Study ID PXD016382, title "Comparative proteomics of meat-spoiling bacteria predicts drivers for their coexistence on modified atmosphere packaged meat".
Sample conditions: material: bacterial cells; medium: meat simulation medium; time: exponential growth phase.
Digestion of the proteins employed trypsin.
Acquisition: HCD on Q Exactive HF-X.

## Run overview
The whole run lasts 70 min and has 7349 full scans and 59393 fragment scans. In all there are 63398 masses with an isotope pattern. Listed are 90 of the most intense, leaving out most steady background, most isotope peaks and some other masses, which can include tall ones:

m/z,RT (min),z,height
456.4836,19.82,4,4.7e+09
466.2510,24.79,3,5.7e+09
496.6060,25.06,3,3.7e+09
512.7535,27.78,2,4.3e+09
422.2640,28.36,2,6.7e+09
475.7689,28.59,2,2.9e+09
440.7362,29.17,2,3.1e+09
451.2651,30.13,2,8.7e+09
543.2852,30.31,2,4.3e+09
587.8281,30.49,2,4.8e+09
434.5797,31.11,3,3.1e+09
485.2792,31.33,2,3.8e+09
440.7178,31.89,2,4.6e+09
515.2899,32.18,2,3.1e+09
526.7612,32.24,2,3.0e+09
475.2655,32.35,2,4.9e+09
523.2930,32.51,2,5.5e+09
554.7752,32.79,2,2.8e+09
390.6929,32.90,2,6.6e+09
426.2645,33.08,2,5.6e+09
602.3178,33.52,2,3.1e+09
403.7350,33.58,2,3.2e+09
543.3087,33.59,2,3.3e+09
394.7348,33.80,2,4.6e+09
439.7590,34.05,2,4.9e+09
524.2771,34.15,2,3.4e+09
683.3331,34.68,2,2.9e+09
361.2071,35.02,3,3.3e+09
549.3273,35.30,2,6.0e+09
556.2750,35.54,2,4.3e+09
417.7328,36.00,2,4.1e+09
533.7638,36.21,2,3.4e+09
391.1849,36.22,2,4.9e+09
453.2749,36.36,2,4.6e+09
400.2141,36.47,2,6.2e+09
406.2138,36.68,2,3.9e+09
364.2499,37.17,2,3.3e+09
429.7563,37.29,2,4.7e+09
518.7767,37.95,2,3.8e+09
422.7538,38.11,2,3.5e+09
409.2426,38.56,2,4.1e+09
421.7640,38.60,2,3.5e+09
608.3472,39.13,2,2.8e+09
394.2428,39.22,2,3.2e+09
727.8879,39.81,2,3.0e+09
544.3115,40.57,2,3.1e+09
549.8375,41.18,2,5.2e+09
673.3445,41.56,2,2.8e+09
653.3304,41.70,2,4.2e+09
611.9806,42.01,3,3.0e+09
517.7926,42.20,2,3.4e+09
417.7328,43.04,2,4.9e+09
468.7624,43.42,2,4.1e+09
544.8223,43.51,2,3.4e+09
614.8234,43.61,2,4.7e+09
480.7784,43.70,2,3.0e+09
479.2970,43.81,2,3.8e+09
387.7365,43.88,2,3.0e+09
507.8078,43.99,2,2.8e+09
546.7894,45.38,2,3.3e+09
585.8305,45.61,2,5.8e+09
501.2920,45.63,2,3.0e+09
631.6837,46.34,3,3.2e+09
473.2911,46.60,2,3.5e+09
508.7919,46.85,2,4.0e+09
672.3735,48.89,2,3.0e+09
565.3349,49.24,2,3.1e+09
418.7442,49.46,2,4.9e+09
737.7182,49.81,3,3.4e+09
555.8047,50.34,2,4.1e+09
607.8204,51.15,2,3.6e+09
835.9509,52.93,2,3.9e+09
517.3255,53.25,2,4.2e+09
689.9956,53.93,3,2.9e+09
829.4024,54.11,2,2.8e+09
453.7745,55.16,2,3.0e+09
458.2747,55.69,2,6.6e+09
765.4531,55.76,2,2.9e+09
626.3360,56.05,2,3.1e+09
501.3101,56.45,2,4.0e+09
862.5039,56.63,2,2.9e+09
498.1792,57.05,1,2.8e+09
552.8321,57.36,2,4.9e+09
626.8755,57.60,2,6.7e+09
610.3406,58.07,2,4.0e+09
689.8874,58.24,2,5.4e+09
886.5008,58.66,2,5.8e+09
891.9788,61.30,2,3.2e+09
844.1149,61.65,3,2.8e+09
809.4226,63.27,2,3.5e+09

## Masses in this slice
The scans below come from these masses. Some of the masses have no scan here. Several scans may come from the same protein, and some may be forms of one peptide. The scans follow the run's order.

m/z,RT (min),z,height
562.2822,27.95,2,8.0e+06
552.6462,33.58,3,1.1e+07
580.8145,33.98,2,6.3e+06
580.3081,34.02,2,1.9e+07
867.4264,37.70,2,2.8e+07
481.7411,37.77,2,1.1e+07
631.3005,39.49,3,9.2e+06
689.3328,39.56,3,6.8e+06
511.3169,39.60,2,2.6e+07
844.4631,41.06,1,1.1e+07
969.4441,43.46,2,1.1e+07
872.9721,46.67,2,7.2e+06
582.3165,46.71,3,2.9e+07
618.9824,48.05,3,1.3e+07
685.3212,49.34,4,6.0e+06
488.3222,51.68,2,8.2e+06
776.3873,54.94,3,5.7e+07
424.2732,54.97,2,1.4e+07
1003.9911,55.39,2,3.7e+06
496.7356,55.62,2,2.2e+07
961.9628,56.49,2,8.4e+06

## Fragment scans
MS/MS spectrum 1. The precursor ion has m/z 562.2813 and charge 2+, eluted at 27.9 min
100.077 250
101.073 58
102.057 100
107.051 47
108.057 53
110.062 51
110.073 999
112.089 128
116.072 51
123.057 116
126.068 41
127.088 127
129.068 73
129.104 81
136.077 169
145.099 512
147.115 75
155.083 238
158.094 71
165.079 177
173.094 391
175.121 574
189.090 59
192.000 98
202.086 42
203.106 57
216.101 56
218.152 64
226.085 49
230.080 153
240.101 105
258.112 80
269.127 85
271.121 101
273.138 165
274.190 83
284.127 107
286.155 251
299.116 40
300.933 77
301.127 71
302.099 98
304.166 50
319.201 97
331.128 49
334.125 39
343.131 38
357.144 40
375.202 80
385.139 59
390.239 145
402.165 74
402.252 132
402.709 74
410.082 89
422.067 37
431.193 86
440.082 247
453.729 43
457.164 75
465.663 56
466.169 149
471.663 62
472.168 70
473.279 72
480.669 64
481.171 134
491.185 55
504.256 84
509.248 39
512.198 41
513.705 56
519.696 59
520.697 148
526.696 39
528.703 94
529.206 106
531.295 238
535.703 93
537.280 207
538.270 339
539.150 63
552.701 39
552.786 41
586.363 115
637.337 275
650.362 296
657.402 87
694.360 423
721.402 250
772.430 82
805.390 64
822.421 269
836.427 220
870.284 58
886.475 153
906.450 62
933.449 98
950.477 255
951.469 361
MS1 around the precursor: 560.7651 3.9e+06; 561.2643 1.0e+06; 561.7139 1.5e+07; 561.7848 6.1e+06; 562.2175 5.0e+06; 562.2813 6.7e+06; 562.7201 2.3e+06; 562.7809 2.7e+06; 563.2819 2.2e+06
Annotation: 175.121: y1 +R, 274.190: y2 +V, 402.252: y3 +Q, 531.295: y4 +E, 694.360: y5 +Y, 822.421: y6 +Q, 951.469: y7 +E, 173.094: b2 +AT, 158.094: y1-NH3, 805.390: y6-NH3, 402.709: y6-H2O²⁺, 933.449: y7-H2O, 155.083: b2-H2O, 284.127: b3-H2O, 145.099: a2, 101.073: imm Q, 102.057: imm E, 112.089: imm R-NH3, 136.077: imm Y
Interpretation: ATEQYEQVR [confident, 99%]
Probable second peptide in the scan: ATNDALM(ox)ATAK/2 at m/z 561.78, with 147.115: y1, 218.152: y2, 319.201: y3, 390.239: y4, 402.165: b4, 537.280: y5, 650.362: y6, 721.402: y7, 836.427: y8, 950.477: y9

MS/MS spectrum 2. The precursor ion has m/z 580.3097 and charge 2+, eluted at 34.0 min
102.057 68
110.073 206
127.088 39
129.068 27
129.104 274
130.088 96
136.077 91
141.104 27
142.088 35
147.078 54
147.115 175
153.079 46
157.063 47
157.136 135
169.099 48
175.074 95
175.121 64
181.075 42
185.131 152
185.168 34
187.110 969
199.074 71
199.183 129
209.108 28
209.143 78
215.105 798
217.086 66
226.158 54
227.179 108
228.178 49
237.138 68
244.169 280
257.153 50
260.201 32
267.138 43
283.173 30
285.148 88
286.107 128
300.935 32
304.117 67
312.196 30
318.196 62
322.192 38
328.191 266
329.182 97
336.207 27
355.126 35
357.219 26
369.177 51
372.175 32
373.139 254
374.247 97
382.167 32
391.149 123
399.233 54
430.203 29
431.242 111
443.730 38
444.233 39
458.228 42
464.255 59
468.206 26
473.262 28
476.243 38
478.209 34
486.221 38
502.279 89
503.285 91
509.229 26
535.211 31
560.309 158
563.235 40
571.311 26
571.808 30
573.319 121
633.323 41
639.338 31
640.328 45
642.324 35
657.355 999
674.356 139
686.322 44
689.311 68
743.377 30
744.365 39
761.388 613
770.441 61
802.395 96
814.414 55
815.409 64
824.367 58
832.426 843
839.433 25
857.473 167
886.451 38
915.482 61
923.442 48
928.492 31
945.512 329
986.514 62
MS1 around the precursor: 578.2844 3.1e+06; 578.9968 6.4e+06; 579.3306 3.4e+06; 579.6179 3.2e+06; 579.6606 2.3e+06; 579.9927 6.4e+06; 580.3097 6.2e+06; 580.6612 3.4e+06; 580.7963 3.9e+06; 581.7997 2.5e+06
Annotation: 147.115: y1 +K, 260.201: y2 +L, 374.247: y3 +N, 503.285: y4 +E, 560.309: y5 +G, 674.356: y6 +N, 761.388: y7 +S, 832.426: y8 +A, 945.512: y9 +I, 473.262: y9²⁺, 215.105: b2 +DV, 328.191: b3 +I, 399.233: b4 +A, 129.104: y1-H2O, 130.088: y1-NH3, 357.219: y3-NH3, 743.377: y7-H2O, 744.365: y7-NH3, 814.414: y8-H2O, 928.492: y9-NH3, 464.255: y9-H2O²⁺, 187.110: a2, 157.136: internal IA-CO, 185.131: internal IA, 102.057: imm E
Interpretation: DVIASNGENLK [confident, 99%]

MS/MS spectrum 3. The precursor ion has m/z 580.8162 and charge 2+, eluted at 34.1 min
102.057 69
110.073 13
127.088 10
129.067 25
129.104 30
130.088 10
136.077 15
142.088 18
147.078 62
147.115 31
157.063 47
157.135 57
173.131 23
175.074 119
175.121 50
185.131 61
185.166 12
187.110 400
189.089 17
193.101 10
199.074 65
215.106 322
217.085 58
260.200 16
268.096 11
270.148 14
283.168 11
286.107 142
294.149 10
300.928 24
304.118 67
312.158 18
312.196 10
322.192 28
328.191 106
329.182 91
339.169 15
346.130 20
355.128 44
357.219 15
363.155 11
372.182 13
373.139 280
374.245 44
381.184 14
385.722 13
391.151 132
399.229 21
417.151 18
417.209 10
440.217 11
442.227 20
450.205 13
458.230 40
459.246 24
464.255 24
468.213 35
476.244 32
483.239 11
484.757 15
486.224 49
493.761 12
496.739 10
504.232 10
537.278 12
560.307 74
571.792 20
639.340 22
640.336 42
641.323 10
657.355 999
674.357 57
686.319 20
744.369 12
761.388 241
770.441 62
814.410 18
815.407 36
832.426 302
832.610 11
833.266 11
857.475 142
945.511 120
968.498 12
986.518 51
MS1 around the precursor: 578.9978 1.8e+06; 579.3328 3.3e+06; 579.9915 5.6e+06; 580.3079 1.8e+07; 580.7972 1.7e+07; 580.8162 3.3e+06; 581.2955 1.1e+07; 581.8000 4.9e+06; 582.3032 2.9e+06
Annotation: 147.115: y1 +K, 260.200: y2 +L, 374.245: y3 +N, 560.307: y5 +GE, 674.357: y6 +N, 761.388: y7 +S, 832.426: y8 +A, 945.511: y9 +I, 215.106: b2 +DV, 328.191: b3 +I, 399.229: b4 +A, 129.104: y1-H2O, 130.088: y1-NH3, 357.219: y3-NH3, 744.369: y7-NH3, 814.410: y8-H2O, 815.407: y8-NH3, 464.255: y9-H2O²⁺, 187.110: a2, 571.792: precursor-NH3²⁺, 102.057: imm E
Interpretation: DVIASNGENLK selected as M+1 [probable, 90%]

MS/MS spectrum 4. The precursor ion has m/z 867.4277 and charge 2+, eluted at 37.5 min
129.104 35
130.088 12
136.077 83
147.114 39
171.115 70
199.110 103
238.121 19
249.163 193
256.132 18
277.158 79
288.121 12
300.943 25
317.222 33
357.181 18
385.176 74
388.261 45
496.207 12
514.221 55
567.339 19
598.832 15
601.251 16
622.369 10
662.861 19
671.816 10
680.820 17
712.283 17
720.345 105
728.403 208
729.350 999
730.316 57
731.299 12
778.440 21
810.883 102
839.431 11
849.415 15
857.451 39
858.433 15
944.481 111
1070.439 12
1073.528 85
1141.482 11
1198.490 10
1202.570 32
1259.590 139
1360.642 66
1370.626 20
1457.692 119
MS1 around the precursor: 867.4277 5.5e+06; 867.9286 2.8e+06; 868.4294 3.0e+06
Annotation: 147.114: y1 +K, 317.222: y3 +GL, 388.261: y4 +A, 728.403: y7 +PNE, 857.451: y8 +E, 944.481: y9 +S, 1073.528: y10 +E, 1202.570: y11 +E, 1259.590: y12 +G, 1360.642: y13 +T, 680.820: y13²⁺, 1457.692: y14 +P, 729.350: y14²⁺, 810.883: y15²⁺ +Y, 277.158: b2 +IY, 129.104: y1-H2O, 130.088: y1-NH3, 839.431: y8-H2O, 671.816: y13-H2O²⁺, 720.345: y14-H2O²⁺, 249.163: a2, 171.115: internal GL, 199.110: internal PT, 238.121: internal PTG-H2O, 256.132: internal PTG, 288.121: internal TGE, 385.176: internal PTGE, 514.221: internal PTGEE, 601.251: internal PTGEES, 136.077: imm Y
Interpretation: IYPTGEESEPNEAGLK [confident, 99%]

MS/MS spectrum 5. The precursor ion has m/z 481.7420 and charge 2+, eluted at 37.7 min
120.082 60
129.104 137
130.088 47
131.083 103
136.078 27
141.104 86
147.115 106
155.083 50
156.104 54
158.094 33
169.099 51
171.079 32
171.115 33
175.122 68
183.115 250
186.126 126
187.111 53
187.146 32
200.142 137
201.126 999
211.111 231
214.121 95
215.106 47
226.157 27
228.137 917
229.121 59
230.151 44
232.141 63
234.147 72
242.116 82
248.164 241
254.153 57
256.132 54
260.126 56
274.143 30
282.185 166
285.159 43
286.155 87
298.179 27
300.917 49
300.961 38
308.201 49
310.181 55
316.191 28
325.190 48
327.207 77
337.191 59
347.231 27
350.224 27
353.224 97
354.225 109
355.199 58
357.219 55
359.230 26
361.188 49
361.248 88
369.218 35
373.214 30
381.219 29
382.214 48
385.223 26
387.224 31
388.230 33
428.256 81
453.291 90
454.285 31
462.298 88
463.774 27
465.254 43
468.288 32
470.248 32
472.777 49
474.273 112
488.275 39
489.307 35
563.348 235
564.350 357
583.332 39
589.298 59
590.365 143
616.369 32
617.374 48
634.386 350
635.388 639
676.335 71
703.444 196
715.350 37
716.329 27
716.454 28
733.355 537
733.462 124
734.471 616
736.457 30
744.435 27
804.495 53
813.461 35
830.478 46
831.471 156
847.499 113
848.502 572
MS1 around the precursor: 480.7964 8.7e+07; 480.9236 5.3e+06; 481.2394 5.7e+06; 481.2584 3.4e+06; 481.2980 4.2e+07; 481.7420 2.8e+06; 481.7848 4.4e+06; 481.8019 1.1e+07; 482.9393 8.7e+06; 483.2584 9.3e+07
Annotation: no ion series assigned
Interpretation: unknown

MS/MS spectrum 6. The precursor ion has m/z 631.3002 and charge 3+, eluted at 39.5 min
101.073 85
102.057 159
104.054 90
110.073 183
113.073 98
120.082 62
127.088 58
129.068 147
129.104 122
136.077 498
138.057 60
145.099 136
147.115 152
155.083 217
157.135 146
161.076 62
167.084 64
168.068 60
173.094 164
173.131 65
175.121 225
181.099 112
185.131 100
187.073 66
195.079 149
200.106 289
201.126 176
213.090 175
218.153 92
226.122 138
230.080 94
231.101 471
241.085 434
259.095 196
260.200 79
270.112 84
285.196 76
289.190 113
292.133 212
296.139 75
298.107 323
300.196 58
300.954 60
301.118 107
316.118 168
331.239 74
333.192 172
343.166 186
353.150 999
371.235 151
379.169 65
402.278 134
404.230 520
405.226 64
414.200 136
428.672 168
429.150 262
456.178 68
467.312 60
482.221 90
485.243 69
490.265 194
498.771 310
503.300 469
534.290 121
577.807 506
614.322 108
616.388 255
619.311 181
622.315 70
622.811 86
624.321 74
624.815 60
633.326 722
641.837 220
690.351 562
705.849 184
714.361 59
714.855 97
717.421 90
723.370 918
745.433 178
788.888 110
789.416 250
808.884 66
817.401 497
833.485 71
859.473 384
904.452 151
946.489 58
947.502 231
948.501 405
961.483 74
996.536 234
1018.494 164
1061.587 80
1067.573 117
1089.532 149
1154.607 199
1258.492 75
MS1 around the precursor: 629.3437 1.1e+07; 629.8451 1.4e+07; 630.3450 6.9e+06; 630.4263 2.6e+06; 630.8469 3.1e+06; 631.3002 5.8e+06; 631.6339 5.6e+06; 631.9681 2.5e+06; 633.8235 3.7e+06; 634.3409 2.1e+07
Annotation: 175.121: y1 +R, 333.192: y3 +SA, 404.230: y4 +A, 503.300: y5 +V, 616.388: y6 +L, 745.433: y7 +E, 859.473: y8 +N, 996.536: y9 +H, 498.771: y9²⁺, 1067.573: y10 +A, 534.290: y10²⁺, 1154.607: y11 +S, 577.807: y11²⁺, 641.837: y12²⁺ +Q, 723.370: y13²⁺ +Y, 788.888: y14²⁺ +M, 817.401: y15²⁺ +G, 259.095: b2 +EE, 316.118: b3 +G, 633.326: y12-NH3²⁺, 714.361: y13-H2O²⁺, 714.855: y13-NH3²⁺, 808.884: y15-NH3²⁺, 241.085: b2-H2O, 298.107: b3-H2O, 429.150: b4-H2O, 1258.492: b11-H2O, 102.057: a1, 231.101: a2, 187.073: internal EG, 292.133: internal YQ, 296.139: internal SAH, 371.235: internal LVAS, 101.073: imm Q, 104.054: imm M, 110.073: imm H, 136.077: imm Y
Interpretation: EEGMYQSAHNELVASAR [confident, 99%]

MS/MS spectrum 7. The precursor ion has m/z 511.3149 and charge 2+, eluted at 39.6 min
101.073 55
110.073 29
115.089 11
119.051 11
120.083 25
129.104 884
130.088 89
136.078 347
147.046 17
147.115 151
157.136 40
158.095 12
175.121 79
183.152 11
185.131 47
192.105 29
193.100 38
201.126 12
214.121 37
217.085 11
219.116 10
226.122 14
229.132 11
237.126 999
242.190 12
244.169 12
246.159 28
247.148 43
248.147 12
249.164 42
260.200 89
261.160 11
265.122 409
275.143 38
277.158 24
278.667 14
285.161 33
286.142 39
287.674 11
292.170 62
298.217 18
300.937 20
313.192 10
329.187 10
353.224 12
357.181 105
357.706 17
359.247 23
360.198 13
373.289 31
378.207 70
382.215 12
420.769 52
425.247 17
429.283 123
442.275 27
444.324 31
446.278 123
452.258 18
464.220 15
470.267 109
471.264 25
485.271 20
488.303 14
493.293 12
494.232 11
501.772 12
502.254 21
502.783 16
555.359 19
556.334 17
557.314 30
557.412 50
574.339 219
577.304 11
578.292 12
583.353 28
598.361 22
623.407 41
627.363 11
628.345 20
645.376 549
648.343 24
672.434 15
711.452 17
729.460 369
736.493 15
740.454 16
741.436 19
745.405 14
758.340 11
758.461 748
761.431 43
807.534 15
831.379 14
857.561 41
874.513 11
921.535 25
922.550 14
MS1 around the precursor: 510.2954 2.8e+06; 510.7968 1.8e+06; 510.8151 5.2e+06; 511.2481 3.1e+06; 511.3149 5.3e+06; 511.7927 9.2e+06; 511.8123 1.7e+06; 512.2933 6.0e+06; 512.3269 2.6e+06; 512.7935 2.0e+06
Annotation: 147.115: y1 +K, 260.200: y2 +L, 373.289: y3 +L, 444.324: y4 +A, 557.412: y5 +I, 672.434: y6 +D, 729.460: y7 +G, 857.561: y8 +K, 429.283: y8²⁺, 292.170: b2 +YK, 464.220: b4 +GD, 577.304: b5 +I, 648.343: b6 +A, 761.431: b7 +L, 874.513: b8 +L, 129.104: y1-H2O, 130.088: y1-NH3, 242.190: y2-H2O, 711.452: y7-H2O, 420.769: y8-NH3²⁺, 275.143: b2-NH3, 286.142: internal GDI, 298.217: internal IAL, 357.181: internal GDIA, 136.078: imm Y
Interpretation: YKGDIALLK selected as M+1 [confident, 99%]

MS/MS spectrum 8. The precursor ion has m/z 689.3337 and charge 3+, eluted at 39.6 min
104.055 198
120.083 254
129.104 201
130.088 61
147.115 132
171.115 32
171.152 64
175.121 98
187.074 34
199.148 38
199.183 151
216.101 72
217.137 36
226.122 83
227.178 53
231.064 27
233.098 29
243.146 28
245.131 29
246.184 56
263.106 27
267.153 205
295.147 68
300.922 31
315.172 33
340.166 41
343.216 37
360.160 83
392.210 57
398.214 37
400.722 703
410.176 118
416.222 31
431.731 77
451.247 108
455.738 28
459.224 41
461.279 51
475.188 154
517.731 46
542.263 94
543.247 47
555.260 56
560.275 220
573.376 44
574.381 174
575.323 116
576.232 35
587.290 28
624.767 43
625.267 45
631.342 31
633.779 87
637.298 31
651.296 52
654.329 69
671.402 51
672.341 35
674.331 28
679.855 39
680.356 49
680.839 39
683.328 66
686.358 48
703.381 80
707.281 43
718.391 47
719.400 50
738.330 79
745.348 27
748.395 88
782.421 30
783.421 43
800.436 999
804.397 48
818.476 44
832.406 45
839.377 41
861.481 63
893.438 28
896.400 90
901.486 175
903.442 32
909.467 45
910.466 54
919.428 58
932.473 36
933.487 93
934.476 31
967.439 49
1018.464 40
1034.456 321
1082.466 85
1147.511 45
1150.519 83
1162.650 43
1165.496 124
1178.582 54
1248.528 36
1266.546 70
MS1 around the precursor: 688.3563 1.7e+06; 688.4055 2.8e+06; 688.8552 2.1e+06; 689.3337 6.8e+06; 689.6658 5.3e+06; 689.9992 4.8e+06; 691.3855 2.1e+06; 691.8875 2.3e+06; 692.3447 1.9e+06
Annotation: 147.115: y1 +K, 246.184: y2 +V, 461.279: y4 +SQ, 575.323: y5 +N, 703.381: y6 +Q, 800.436: y7 +P, 400.722: y7²⁺, 901.486: y8 +T, 451.247: y8²⁺, 243.146: b2 +KN, 459.224: b4 +SE, 560.275: b5 +T, 804.397: b7 +PF, 919.428: b8 +D, 1034.456: b9 +D, 517.731: b9²⁺, 1165.496: b10 +M, 1266.546: b11 +T, 633.779: b11²⁺, 129.104: y1-H2O, 130.088: y1-NH3, 686.358: y6-NH3, 782.421: y7-H2O, 392.210: y7-NH3²⁺, 745.348: y13-NH3²⁺, 226.122: b2-NH3, 542.263: b5-H2O, 543.247: b5-NH3, 1248.528: b11-H2O, 624.767: b11-H2O²⁺, 625.267: b11-NH3²⁺, 683.328: precursor-H2O³⁺, 216.101: internal SQ, 217.137: internal PF-CO, 231.064: internal DD, 233.098: internal MT, 245.131: internal PF, 263.106: internal FD, 315.172: internal SQV, 340.166: internal PQN, 360.160: internal PFD, 475.188: internal PFDD, 555.260: internal PQNSQ, 654.329: internal PQNSQV, 707.281: internal PFDDMT, 104.055: imm M, 120.083: imm F
Interpretation: KNSETPFDDMTPQNSQVK [confident, 99%]
Probable second peptide in the scan: FFDAGTSGGM(ox)SGAR/2 at m/z 688.81, with 175.121: y1, 295.147: b2, 410.176: b3, 651.296: y7, 738.330: y8, 839.377: y9, 896.400: y10, 967.439: y11, 1082.466: y12

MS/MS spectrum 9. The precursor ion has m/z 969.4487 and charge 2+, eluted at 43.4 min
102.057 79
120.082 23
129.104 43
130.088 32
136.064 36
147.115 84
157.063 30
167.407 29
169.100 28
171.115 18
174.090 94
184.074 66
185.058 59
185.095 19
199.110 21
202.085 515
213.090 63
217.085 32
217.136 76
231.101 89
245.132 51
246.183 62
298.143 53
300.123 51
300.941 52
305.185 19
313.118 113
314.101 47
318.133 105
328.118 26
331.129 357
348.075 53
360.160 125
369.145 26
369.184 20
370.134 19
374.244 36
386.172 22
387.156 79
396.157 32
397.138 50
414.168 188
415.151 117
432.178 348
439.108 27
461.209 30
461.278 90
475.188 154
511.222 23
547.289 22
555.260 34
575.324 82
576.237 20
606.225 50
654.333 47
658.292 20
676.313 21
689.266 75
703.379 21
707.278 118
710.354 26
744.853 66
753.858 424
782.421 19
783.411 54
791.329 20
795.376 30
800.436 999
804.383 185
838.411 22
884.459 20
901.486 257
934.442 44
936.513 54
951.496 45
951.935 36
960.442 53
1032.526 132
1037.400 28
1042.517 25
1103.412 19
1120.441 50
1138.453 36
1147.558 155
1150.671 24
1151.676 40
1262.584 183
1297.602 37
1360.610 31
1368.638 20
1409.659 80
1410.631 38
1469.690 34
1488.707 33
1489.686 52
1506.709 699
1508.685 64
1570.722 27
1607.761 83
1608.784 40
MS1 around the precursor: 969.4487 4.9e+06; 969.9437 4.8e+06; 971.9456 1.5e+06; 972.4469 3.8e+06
Against scan 8, this peptide measures about 128.10 Da lighter. Shared peaks include that scan's y1, y2, y4, y5, y6, y7 and y8. Shifted by that mass: scan 8's b4 to 331.129 (b3 here), b5 to 432.178 (b4 here), b8 to 791.329 (b7 here), b10 to 1037.400 (b9 here), b11 to 1138.453 (b10 here).
Annotation: 147.115: y1 +K, 246.183: y2 +V, 374.244: y3 +Q, 461.278: y4 +S, 575.324: y5 +N, 703.379: y6 +Q, 800.436: y7 +P, 901.486: y8 +T, 1032.526: y9 +M, 1147.558: y10 +D, 1262.584: y11 +D, 1409.659: y12 +F, 1506.709: y13 +P, 753.858: y13²⁺, 1607.761: y14 +T, 804.383: y14²⁺, 202.085: b2 +NS, 331.129: b3 +E, 432.178: b4 +T, 791.329: b7 +PFD, 1037.400: b9 +DM, 1138.453: b10 +T, 129.104: y1-H2O, 130.088: y1-NH3, 782.421: y7-H2O, 783.411: y7-NH3, 884.459: y8-NH3, 1488.707: y13-H2O, 1489.686: y13-NH3, 744.853: y13-H2O²⁺, 795.376: y14-H2O²⁺, 184.074: b2-H2O, 185.058: b2-NH3, 313.118: b3-H2O, 314.101: b3-NH3, 414.168: b4-H2O, 415.151: b4-NH3, 511.222: b5-H2O, 658.292: b6-H2O, 1120.441: b10-H2O, 174.090: a2, 960.442: precursor-H2O²⁺, 171.115: internal TP-CO, 199.110: internal TP, 213.090: internal ET-H2O, 217.085: internal SE, 217.136: internal PF-CO, 231.101: internal ET, 245.132: internal PF, 300.123: internal SET-H2O, 318.133: internal SET, 360.160: internal PFD, 461.209: internal TPFD, 475.188: internal PFDD, 555.260: internal PQNSQ, 654.333: internal PQNSQV, 707.278: internal PFDDMT, 102.057: imm E, 120.082: imm F
Interpretation: NSETPFDDMTPQNSQVK [confident, 99%]

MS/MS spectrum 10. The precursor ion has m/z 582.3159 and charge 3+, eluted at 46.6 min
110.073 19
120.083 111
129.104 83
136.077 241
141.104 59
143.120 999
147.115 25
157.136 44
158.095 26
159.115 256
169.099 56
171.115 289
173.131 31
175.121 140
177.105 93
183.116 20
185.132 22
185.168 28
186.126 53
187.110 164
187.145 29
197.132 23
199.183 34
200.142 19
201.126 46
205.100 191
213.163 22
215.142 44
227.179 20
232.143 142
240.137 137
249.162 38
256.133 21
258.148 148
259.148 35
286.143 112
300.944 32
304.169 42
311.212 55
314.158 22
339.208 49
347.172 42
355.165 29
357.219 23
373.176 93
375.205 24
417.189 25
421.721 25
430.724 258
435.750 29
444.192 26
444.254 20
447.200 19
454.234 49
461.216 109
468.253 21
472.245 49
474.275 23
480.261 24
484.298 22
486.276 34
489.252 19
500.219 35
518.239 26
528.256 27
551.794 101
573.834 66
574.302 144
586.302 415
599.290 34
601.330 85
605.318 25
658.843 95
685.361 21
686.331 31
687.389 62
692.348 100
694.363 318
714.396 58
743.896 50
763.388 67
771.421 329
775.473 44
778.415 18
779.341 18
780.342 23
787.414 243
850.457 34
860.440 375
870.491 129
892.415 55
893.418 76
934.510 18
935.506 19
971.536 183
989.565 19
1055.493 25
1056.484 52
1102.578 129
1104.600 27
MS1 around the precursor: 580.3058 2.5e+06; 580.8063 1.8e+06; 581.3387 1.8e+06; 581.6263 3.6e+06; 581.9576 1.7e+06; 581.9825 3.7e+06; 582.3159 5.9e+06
Annotation: 175.121: y1 +R, 304.169: y2 +E, 489.252: y4 +GQ, 586.302: y5 +P, 714.396: y6 +K, 771.421: y7 +G, 870.491: y8 +V, 435.750: y8²⁺, 971.536: y9 +T, 486.276: y9²⁺, 1102.578: y10 +M, 551.794: y10²⁺, 601.330: y11²⁺ +V, 658.843: y12²⁺ +D, 694.363: y13²⁺ +A, 743.896: y14²⁺ +V, 787.414: y15²⁺ +S, 171.115: b2 +GI, 258.148: b3 +S, 357.219: b4 +V, 158.095: y1-NH3, 685.361: y13-H2O²⁺, 778.415: y15-H2O²⁺, 240.137: b3-H2O, 339.208: b4-H2O, 143.120: a2, 159.115: internal SV-CO, 169.099: internal SV-H2O, 173.131: internal IS-CO, 183.116: internal IS-H2O, 186.126: internal GK, 187.110: internal SV, 201.126: internal IS, 286.143: internal VAD, 373.176: internal SVAD, 447.200: internal DVMT
Interpretation: GISVADVMTVGKPGQER selected as M+1 [confident, 99%]

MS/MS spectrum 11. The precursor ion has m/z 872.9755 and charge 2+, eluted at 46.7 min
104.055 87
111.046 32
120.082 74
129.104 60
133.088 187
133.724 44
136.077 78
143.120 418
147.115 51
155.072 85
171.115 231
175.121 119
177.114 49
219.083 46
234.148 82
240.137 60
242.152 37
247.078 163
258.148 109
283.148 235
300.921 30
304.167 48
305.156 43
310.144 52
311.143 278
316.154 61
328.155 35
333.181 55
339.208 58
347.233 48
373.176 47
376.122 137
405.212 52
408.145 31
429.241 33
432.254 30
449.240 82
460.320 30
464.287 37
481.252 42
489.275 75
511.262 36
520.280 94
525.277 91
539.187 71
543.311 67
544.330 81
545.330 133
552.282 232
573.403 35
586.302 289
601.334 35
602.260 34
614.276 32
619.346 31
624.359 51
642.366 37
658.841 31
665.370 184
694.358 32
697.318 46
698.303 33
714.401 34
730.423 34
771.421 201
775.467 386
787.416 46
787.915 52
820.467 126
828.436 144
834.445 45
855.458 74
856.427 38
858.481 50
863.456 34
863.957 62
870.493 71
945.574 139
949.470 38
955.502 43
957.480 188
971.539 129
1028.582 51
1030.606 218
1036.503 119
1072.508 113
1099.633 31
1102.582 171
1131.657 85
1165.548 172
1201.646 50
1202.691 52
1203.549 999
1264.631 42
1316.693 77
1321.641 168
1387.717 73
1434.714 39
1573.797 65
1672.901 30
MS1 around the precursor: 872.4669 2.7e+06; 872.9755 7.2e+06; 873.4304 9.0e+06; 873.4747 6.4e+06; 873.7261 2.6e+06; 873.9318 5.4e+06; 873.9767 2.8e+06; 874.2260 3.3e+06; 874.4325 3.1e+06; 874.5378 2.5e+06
Annotation: 175.121: y1 +R, 304.167: y2 +E, 586.302: y5 +PGQ, 714.401: y6 +K, 771.421: y7 +G, 870.493: y8 +V, 971.539: y9 +T, 1102.582: y10 +M, 1201.646: y11 +V, 601.334: y11²⁺, 1316.693: y12 +D, 658.841: y12²⁺, 1387.717: y13 +A, 694.358: y13²⁺, 787.416: y15²⁺ +SV, 171.115: b2 +GI, 258.148: b3 +S, 240.137: b3-H2O, 339.208: b4-H2O, 525.277: b6-H2O, 856.427: b9-H2O, 955.502: b10-H2O, 619.346: b13-H2O²⁺, 143.120: a2, 863.456: precursor-H2O²⁺, 863.957: precursor-NH3²⁺, 373.176: internal SVAD, 104.055: imm M, 787.915: y15²⁺+i
Interpretation: GISVADVMTVGKPGQER selected as M+1 [probable, 90%]

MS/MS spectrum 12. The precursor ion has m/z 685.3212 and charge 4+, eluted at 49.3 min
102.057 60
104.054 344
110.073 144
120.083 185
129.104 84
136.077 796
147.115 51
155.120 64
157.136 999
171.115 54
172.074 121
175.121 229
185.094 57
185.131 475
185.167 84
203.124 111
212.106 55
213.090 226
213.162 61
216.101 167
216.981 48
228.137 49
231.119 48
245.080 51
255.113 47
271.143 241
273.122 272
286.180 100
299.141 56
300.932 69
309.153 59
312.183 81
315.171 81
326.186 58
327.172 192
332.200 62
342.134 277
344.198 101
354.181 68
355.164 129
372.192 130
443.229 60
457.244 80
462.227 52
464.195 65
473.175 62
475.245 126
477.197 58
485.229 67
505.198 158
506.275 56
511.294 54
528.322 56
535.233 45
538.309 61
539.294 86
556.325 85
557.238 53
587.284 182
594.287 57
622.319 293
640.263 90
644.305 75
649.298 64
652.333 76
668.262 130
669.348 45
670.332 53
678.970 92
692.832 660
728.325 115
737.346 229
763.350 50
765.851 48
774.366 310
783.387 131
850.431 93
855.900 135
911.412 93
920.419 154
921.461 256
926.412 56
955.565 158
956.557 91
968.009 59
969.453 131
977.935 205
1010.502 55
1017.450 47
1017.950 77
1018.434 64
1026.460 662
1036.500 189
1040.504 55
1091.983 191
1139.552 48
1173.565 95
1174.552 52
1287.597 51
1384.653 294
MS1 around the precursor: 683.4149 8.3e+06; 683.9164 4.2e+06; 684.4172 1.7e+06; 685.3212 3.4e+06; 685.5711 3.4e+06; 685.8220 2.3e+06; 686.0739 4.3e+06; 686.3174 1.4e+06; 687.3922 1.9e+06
Annotation: 175.121: y1 +R, 312.183: y2 +H, 475.245: y3 +Y, 622.319: y4 +F, 737.346: y5 +D, 850.431: y6 +I, 921.461: y7 +A, 1036.500: y8 +D, 1173.565: y9 +H, 587.284: y9²⁺, 1287.597: y10 +N, 644.305: y10²⁺, 1384.653: y11 +P, 692.832: y11²⁺, 462.227: y11³⁺, 774.366: y12²⁺ +Y, 855.900: y13²⁺ +Y, 920.419: y14²⁺ +E, 977.935: y15²⁺ +D, 1026.460: y16²⁺ +P, 1091.983: y17²⁺ +M, 728.325: y17³⁺, 185.131: b2 +AI, 286.180: b3 +T, 457.244: b5 +NG, 765.851: y12-NH3²⁺, 911.412: y14-H2O²⁺, 1017.450: y16-H2O²⁺, 1017.950: y16-NH3²⁺, 538.309: b6-H2O, 539.294: b6-NH3, 669.348: b7-H2O, 670.332: b7-NH3, 157.136: a2, 172.074: internal NG, 185.094: internal PD-CO, 203.124: internal VM-CO, 212.106: internal PN, 213.090: internal PD, 216.101: internal TN, 231.119: internal VM, 245.080: internal DE, 255.113: internal TNG-H2O, 271.143: internal NGV, 273.122: internal TNG, 342.134: internal PDE, 372.192: internal TNGV, 464.195: internal PNHD, 473.175: internal MPDE, 505.198: internal PDEY, 535.233: internal PNHDA, 668.262: internal PDEYY, 102.057: imm E, 104.054: imm M, 110.073: imm H, 120.083: imm F, 136.077: imm Y
Interpretation: AITNGVMPDEYYPNHDAIDFYHR [confident, 99%]

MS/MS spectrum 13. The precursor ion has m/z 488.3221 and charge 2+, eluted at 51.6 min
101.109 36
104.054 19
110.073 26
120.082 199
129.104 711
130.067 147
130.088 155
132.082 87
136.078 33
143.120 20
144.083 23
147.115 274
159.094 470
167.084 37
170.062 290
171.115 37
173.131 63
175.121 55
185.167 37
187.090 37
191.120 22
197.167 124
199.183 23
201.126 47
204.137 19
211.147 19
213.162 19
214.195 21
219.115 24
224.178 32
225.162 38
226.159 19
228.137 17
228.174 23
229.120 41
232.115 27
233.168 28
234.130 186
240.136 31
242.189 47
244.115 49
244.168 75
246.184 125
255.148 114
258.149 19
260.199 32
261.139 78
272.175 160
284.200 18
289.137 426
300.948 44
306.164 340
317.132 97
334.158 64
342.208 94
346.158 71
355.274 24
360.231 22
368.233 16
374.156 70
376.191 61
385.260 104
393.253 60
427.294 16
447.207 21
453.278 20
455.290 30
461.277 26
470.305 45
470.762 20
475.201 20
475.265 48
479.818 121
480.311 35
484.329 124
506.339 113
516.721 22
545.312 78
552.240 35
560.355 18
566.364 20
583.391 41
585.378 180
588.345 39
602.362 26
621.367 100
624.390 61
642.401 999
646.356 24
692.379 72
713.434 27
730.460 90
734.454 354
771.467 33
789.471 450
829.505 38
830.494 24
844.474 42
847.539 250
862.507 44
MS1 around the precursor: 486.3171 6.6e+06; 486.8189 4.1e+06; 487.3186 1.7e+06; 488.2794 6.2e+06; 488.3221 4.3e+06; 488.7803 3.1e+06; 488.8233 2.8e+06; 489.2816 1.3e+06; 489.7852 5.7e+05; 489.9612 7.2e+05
Annotation: 147.115: y1 +K, 246.184: y2 +V, 393.253: y3 +F, 506.339: y4 +L, 621.367: y5 +D, 734.454: y6 +I, 847.539: y7 +L, 242.189: b2 +KL, 355.274: b3 +I, 470.305: b4 +D, 583.391: b5 +L, 730.460: b6 +F, 129.104: y1-H2O, 130.088: y1-NH3, 228.174: y2-H2O, 224.178: b2-H2O, 225.162: b2-NH3, 453.278: b4-NH3, 566.364: b5-NH3, 713.434: b6-NH3, 101.109: a1, 214.195: a2, 342.208: internal LID, 360.231: internal LFV, 376.191: internal DLF, 455.290: internal LIDL, 120.082: imm F
Interpretation: KLIDLFVK [confident, 99%]

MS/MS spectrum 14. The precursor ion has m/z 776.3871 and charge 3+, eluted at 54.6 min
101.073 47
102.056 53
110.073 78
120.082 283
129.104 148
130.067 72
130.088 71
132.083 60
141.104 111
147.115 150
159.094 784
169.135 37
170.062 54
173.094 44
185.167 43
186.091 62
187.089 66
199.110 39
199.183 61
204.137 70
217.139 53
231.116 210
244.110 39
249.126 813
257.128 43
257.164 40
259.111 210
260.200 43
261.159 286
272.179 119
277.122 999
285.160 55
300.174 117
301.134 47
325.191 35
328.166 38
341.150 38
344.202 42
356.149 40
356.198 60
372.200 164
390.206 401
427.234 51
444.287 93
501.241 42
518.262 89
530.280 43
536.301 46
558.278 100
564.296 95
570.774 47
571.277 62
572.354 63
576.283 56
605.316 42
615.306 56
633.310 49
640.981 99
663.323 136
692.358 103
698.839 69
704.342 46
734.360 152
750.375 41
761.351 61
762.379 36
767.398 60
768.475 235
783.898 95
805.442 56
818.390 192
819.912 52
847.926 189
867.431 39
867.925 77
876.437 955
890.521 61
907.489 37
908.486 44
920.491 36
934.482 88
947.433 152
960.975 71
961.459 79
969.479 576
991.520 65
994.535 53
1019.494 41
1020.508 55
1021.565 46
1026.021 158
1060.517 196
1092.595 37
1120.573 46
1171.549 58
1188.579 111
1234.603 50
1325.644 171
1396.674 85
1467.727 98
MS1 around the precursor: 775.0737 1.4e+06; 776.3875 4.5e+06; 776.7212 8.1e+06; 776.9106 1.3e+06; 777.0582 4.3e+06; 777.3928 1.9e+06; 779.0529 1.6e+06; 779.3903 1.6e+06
Annotation: 147.115: y1 +K, 204.137: y2 +G, 261.159: y3 +G, 518.262: y5 +QE, 704.342: y6 +W, 818.390: y8 +GG, 947.433: y9 +E, 1060.517: y10 +L, 1188.579: y11 +Q, 1325.644: y12 +H, 663.323: y12²⁺, 1396.674: y13 +A, 698.839: y13²⁺, 1467.727: y14 +A, 734.360: y14²⁺, 847.926: y17²⁺ +GAV, 876.437: y18²⁺ +G, 1026.021: y20²⁺ +LW, 277.122: b2 +EF, 390.206: b3 +L, 576.283: b4 +W, 633.310: b5 +G, 783.898: b15²⁺, 969.479: b18²⁺ +GWQ, 129.104: y1-H2O, 130.088: y1-NH3, 187.089: y4-NH3²⁺, 501.241: y5-NH3, 1171.549: y11-NH3, 867.431: y18-H2O²⁺, 867.925: y18-NH3²⁺, 259.111: b2-H2O, 372.200: b3-H2O, 558.278: b4-H2O, 960.975: b18-NH3²⁺, 102.056: a1, 249.126: a2, 605.316: a5, 186.091: internal GGA, 244.110: internal WG, 272.179: internal LW-CO, 285.160: internal GGAV, 300.174: internal LW, 301.134: internal WGG, 101.073: imm Q, 110.073: imm H, 120.082: imm F, 159.094: imm W
Interpretation: EFLWGGAVAAHQLEGGWQEGGK [confident, 99%]

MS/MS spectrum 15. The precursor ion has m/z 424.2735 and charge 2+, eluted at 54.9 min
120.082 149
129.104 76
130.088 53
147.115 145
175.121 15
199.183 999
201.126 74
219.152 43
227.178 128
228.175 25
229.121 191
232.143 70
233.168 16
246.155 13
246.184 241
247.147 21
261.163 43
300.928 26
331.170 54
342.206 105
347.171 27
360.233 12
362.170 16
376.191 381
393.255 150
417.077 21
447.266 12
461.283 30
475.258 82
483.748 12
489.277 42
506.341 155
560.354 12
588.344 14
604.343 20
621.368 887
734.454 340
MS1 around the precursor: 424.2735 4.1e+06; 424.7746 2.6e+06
Against scan 13, this peptide measures about 128.10 Da lighter. Recurring here: scan 13's y1, y2, y3, y4, y5 and y6. Shifted by that mass: scan 13's b3 to 227.178 (b2 here), b4 to 342.206 (b3 here).
Annotation: 147.115: y1 +K, 246.184: y2 +V, 393.255: y3 +F, 506.341: y4 +L, 621.368: y5 +D, 734.454: y6 +I, 227.178: b2 +LI, 342.206: b3 +D, 129.104: y1-H2O, 130.088: y1-NH3, 228.175: y2-H2O, 604.343: y5-NH3, 199.183: a2, 201.126: internal ID-CO, 219.152: internal FV-CO, 229.121: internal ID, 233.168: internal LF-CO, 247.147: internal FV, 261.163: internal LF, 360.233: internal LFV, 376.191: internal DLF, 475.258: internal DLFV, 489.277: internal IDLF, 120.082: imm F
Interpretation: LIDLFVK [confident, 99%]

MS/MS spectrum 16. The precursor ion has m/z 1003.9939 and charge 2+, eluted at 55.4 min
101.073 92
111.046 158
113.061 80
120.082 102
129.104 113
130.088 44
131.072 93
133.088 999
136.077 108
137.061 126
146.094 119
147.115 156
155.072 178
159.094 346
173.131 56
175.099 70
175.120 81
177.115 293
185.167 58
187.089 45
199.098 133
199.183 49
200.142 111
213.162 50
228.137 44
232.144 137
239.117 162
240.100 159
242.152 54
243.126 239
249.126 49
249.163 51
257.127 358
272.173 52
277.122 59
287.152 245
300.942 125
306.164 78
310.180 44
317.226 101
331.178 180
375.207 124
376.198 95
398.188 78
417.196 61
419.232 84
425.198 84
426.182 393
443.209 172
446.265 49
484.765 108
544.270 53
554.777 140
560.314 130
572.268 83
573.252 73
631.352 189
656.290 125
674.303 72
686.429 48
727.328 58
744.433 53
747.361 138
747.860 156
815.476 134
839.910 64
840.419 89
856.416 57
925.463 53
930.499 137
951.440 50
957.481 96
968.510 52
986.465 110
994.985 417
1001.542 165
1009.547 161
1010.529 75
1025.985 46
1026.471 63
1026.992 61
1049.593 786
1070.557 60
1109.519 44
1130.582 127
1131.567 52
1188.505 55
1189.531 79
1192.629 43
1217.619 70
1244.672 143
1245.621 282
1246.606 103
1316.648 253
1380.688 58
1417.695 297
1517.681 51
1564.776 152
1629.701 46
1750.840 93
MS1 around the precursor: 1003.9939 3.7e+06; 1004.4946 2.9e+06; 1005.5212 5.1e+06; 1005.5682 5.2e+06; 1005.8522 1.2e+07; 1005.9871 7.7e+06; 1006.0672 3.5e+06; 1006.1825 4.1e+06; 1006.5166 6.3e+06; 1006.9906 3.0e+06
Annotation: 147.115: y1 +K, 317.226: y3 +GL, 446.265: y4 +E, 560.314: y5 +N, 631.352: y6 +A, 744.433: y7 +L, 815.476: y8 +A, 930.499: y9 +D, 1001.542: y10 +A, 1130.582: y11 +E, 1245.621: y12 +D, 1316.648: y13 +A, 1417.695: y14 +T, 1564.776: y15 +F, 1750.840: y16 +W, 257.127: b2 +QQ, 443.209: b3 +W, 129.104: y1-H2O, 130.088: y1-NH3, 239.117: b2-H2O, 240.100: b2-NH3, 425.198: b3-H2O, 426.182: b3-NH3, 572.268: b4-H2O, 573.252: b4-NH3, 674.303: b5-NH3, 101.073: a1, 994.985: precursor-H2O²⁺, 120.082: imm F, 159.094: imm W
Interpretation: QQWFTADEADALANEGLK [likely, 75%]; something else [unlikely, 25%]

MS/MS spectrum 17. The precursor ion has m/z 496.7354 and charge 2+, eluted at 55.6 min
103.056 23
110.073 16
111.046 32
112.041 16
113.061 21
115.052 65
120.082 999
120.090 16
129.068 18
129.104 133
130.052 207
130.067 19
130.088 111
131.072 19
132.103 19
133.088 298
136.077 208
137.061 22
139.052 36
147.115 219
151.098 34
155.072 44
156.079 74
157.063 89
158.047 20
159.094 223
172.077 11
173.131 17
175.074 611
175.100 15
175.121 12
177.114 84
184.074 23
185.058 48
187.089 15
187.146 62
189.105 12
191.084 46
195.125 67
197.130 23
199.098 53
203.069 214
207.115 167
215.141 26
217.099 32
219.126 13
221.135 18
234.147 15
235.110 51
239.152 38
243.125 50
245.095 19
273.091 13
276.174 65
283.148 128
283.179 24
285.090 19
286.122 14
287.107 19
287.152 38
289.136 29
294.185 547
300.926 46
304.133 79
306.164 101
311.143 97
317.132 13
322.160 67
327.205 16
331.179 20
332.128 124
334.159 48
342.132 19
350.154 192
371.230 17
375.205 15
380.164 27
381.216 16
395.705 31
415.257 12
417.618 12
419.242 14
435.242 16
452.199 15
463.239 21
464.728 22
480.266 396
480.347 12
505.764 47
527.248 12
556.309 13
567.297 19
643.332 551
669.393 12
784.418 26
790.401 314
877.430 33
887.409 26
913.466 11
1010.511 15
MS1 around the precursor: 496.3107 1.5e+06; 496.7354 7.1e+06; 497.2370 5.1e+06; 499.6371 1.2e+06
Annotation: 147.115: y1 +K, 294.185: y2 +F, 480.266: y3 +W, 643.332: y4 +Y, 790.401: y5 +F, 395.705: y5²⁺, 877.430: y6 +S, 203.069: b2 +DS, 129.104: y1-H2O, 130.088: y1-NH3, 276.174: y2-H2O, 463.239: y3-NH3, 185.058: b2-H2O, 332.128: b3-H2O, 175.074: a2, 207.115: internal SF-CO, 217.099: internal SF-H2O, 235.110: internal SF, 283.148: internal FY-CO, 306.164: internal WF-CO, 311.143: internal FY, 322.160: internal YW-CO, 334.159: internal WF, 350.154: internal YW, 120.082: imm F, 136.077: imm Y, 159.094: imm W
Interpretation: DSFYWFK [confident, 99%]

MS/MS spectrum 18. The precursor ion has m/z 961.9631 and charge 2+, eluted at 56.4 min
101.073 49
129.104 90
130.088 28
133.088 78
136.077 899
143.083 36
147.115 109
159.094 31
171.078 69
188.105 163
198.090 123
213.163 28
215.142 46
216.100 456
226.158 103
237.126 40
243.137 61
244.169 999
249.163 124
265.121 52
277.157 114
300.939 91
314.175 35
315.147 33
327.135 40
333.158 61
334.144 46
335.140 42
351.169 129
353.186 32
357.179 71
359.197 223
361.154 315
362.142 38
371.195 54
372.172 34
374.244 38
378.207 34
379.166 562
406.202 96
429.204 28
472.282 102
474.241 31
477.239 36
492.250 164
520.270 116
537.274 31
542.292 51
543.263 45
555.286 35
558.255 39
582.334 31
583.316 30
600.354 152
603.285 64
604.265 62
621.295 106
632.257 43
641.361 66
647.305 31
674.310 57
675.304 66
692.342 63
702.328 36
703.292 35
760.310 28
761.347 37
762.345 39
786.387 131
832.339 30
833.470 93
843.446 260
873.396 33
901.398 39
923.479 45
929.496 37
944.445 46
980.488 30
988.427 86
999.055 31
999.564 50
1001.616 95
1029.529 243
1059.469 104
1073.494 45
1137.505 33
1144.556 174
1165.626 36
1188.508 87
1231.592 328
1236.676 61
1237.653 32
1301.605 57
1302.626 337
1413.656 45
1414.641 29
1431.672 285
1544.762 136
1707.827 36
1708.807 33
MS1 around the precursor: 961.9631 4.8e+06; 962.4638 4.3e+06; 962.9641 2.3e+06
Annotation: 147.115: y1 +K, 244.169: y2 +P, 359.197: y3 +D, 472.282: y4 +I, 843.446: y7 +GWQ, 1029.529: y8 +W, 1144.556: y9 +D, 1231.592: y10 +S, 1302.626: y11 +A, 1431.672: y12 +E, 1544.762: y13 +L, 1707.827: y14 +Y, 216.100: b2 +NT, 379.166: b3 +Y, 492.250: b4 +L, 621.295: b5 +E, 1137.505: b10, 129.104: y1-H2O, 130.088: y1-NH3, 226.158: y2-H2O, 582.334: y5-H2O, 583.316: y5-NH3, 1413.656: y12-H2O, 1414.641: y12-NH3, 198.090: b2-H2O, 361.154: b3-H2O, 362.142: b3-NH3, 474.241: b4-H2O, 603.285: b5-H2O, 604.265: b5-NH3, 675.304: b6-NH3, 762.345: b7-NH3, 188.105: a2, 351.169: a3, 215.142: internal LE-CO, 237.126: internal TY-CO, 243.137: internal LE, 249.163: internal YL-CO, 265.121: internal TY, 277.157: internal YL, 314.175: internal LEA, 315.147: internal WQ, 357.179: internal QID, 372.172: internal GWQ, 378.207: internal TYL, 406.202: internal YLE, 477.239: internal YLEA, 543.263: internal WQID, 558.255: internal WGWQ, 101.073: imm Q, 136.077: imm Y, 159.094: imm W
Interpretation: NTYLEASDWGWQIDPK [confident, 99%]

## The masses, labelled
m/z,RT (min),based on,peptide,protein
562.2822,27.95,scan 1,ATEQYEQVR,Cysteine desulfurase (A0A9Q3SWC5)
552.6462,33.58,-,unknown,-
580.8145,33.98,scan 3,DVIASNGENLK selected as M+1,6-phospho-beta-glucosidase (A0A9Q3XU34)
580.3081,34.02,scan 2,DVIASNGENLK,6-phospho-beta-glucosidase (A0A9Q3XU34)
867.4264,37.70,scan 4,IYPTGEESEPNEAGLK,6-phospho-beta-glucosidase (A0A9Q3XU34)
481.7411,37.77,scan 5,unknown,-
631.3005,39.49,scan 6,EEGMYQSAHNELVASAR,6-phospho-beta-glucosidase (A0A9Q3XU34)
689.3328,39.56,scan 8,KNSETPFDDMTPQNSQVK,6-phospho-beta-glucosidase (A0A9Q3XU34)
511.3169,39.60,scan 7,YKGDIALLK selected as M+1,6-phospho-beta-glucosidase (A0A9Q3XU34)
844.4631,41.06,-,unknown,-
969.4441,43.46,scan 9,NSETPFDDMTPQNSQVK,6-phospho-beta-glucosidase (A0A9Q3XU34)
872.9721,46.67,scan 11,GISVADVMTVGKPGQER selected as M+1,6-phospho-beta-glucosidase (A0A9Q3XU34)
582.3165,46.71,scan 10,GISVADVMTVGKPGQER selected as M+1,6-phospho-beta-glucosidase (A0A9Q3XU34)
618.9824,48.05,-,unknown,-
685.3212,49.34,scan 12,AITNGVMPDEYYPNHDAIDFYHR,6-phospho-beta-glucosidase (A0A9Q3XU34)
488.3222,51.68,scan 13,KLIDLFVK,6-phospho-beta-glucosidase (A0A9Q3XU34)
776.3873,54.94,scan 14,EFLWGGAVAAHQLEGGWQEGGK,6-phospho-beta-glucosidase (A0A9Q3XU34)
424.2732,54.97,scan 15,LIDLFVK,6-phospho-beta-glucosidase (A0A9Q3XU34)
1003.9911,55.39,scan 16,QQWFTADEADALANEGLK (uncertain),-
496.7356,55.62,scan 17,DSFYWFK,6-phospho-beta-glucosidase (A0A9Q3XU34)
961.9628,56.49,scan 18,NTYLEASDWGWQIDPK,6-phospho-beta-glucosidase (A0A9Q3XU34)

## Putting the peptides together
- Scans 2, 3, 4, 6, 7, 8, 9, 10, 11, 12, 13, 14, 15, 17 and 18: 13 peptides of 6-phospho-beta-glucosidase (KIJ12_09195, A0A9Q3XU34). These scans cover residues 8-78, 94-109, 149-156, 205-221, 321-354 and 461-478 of its 478 residues.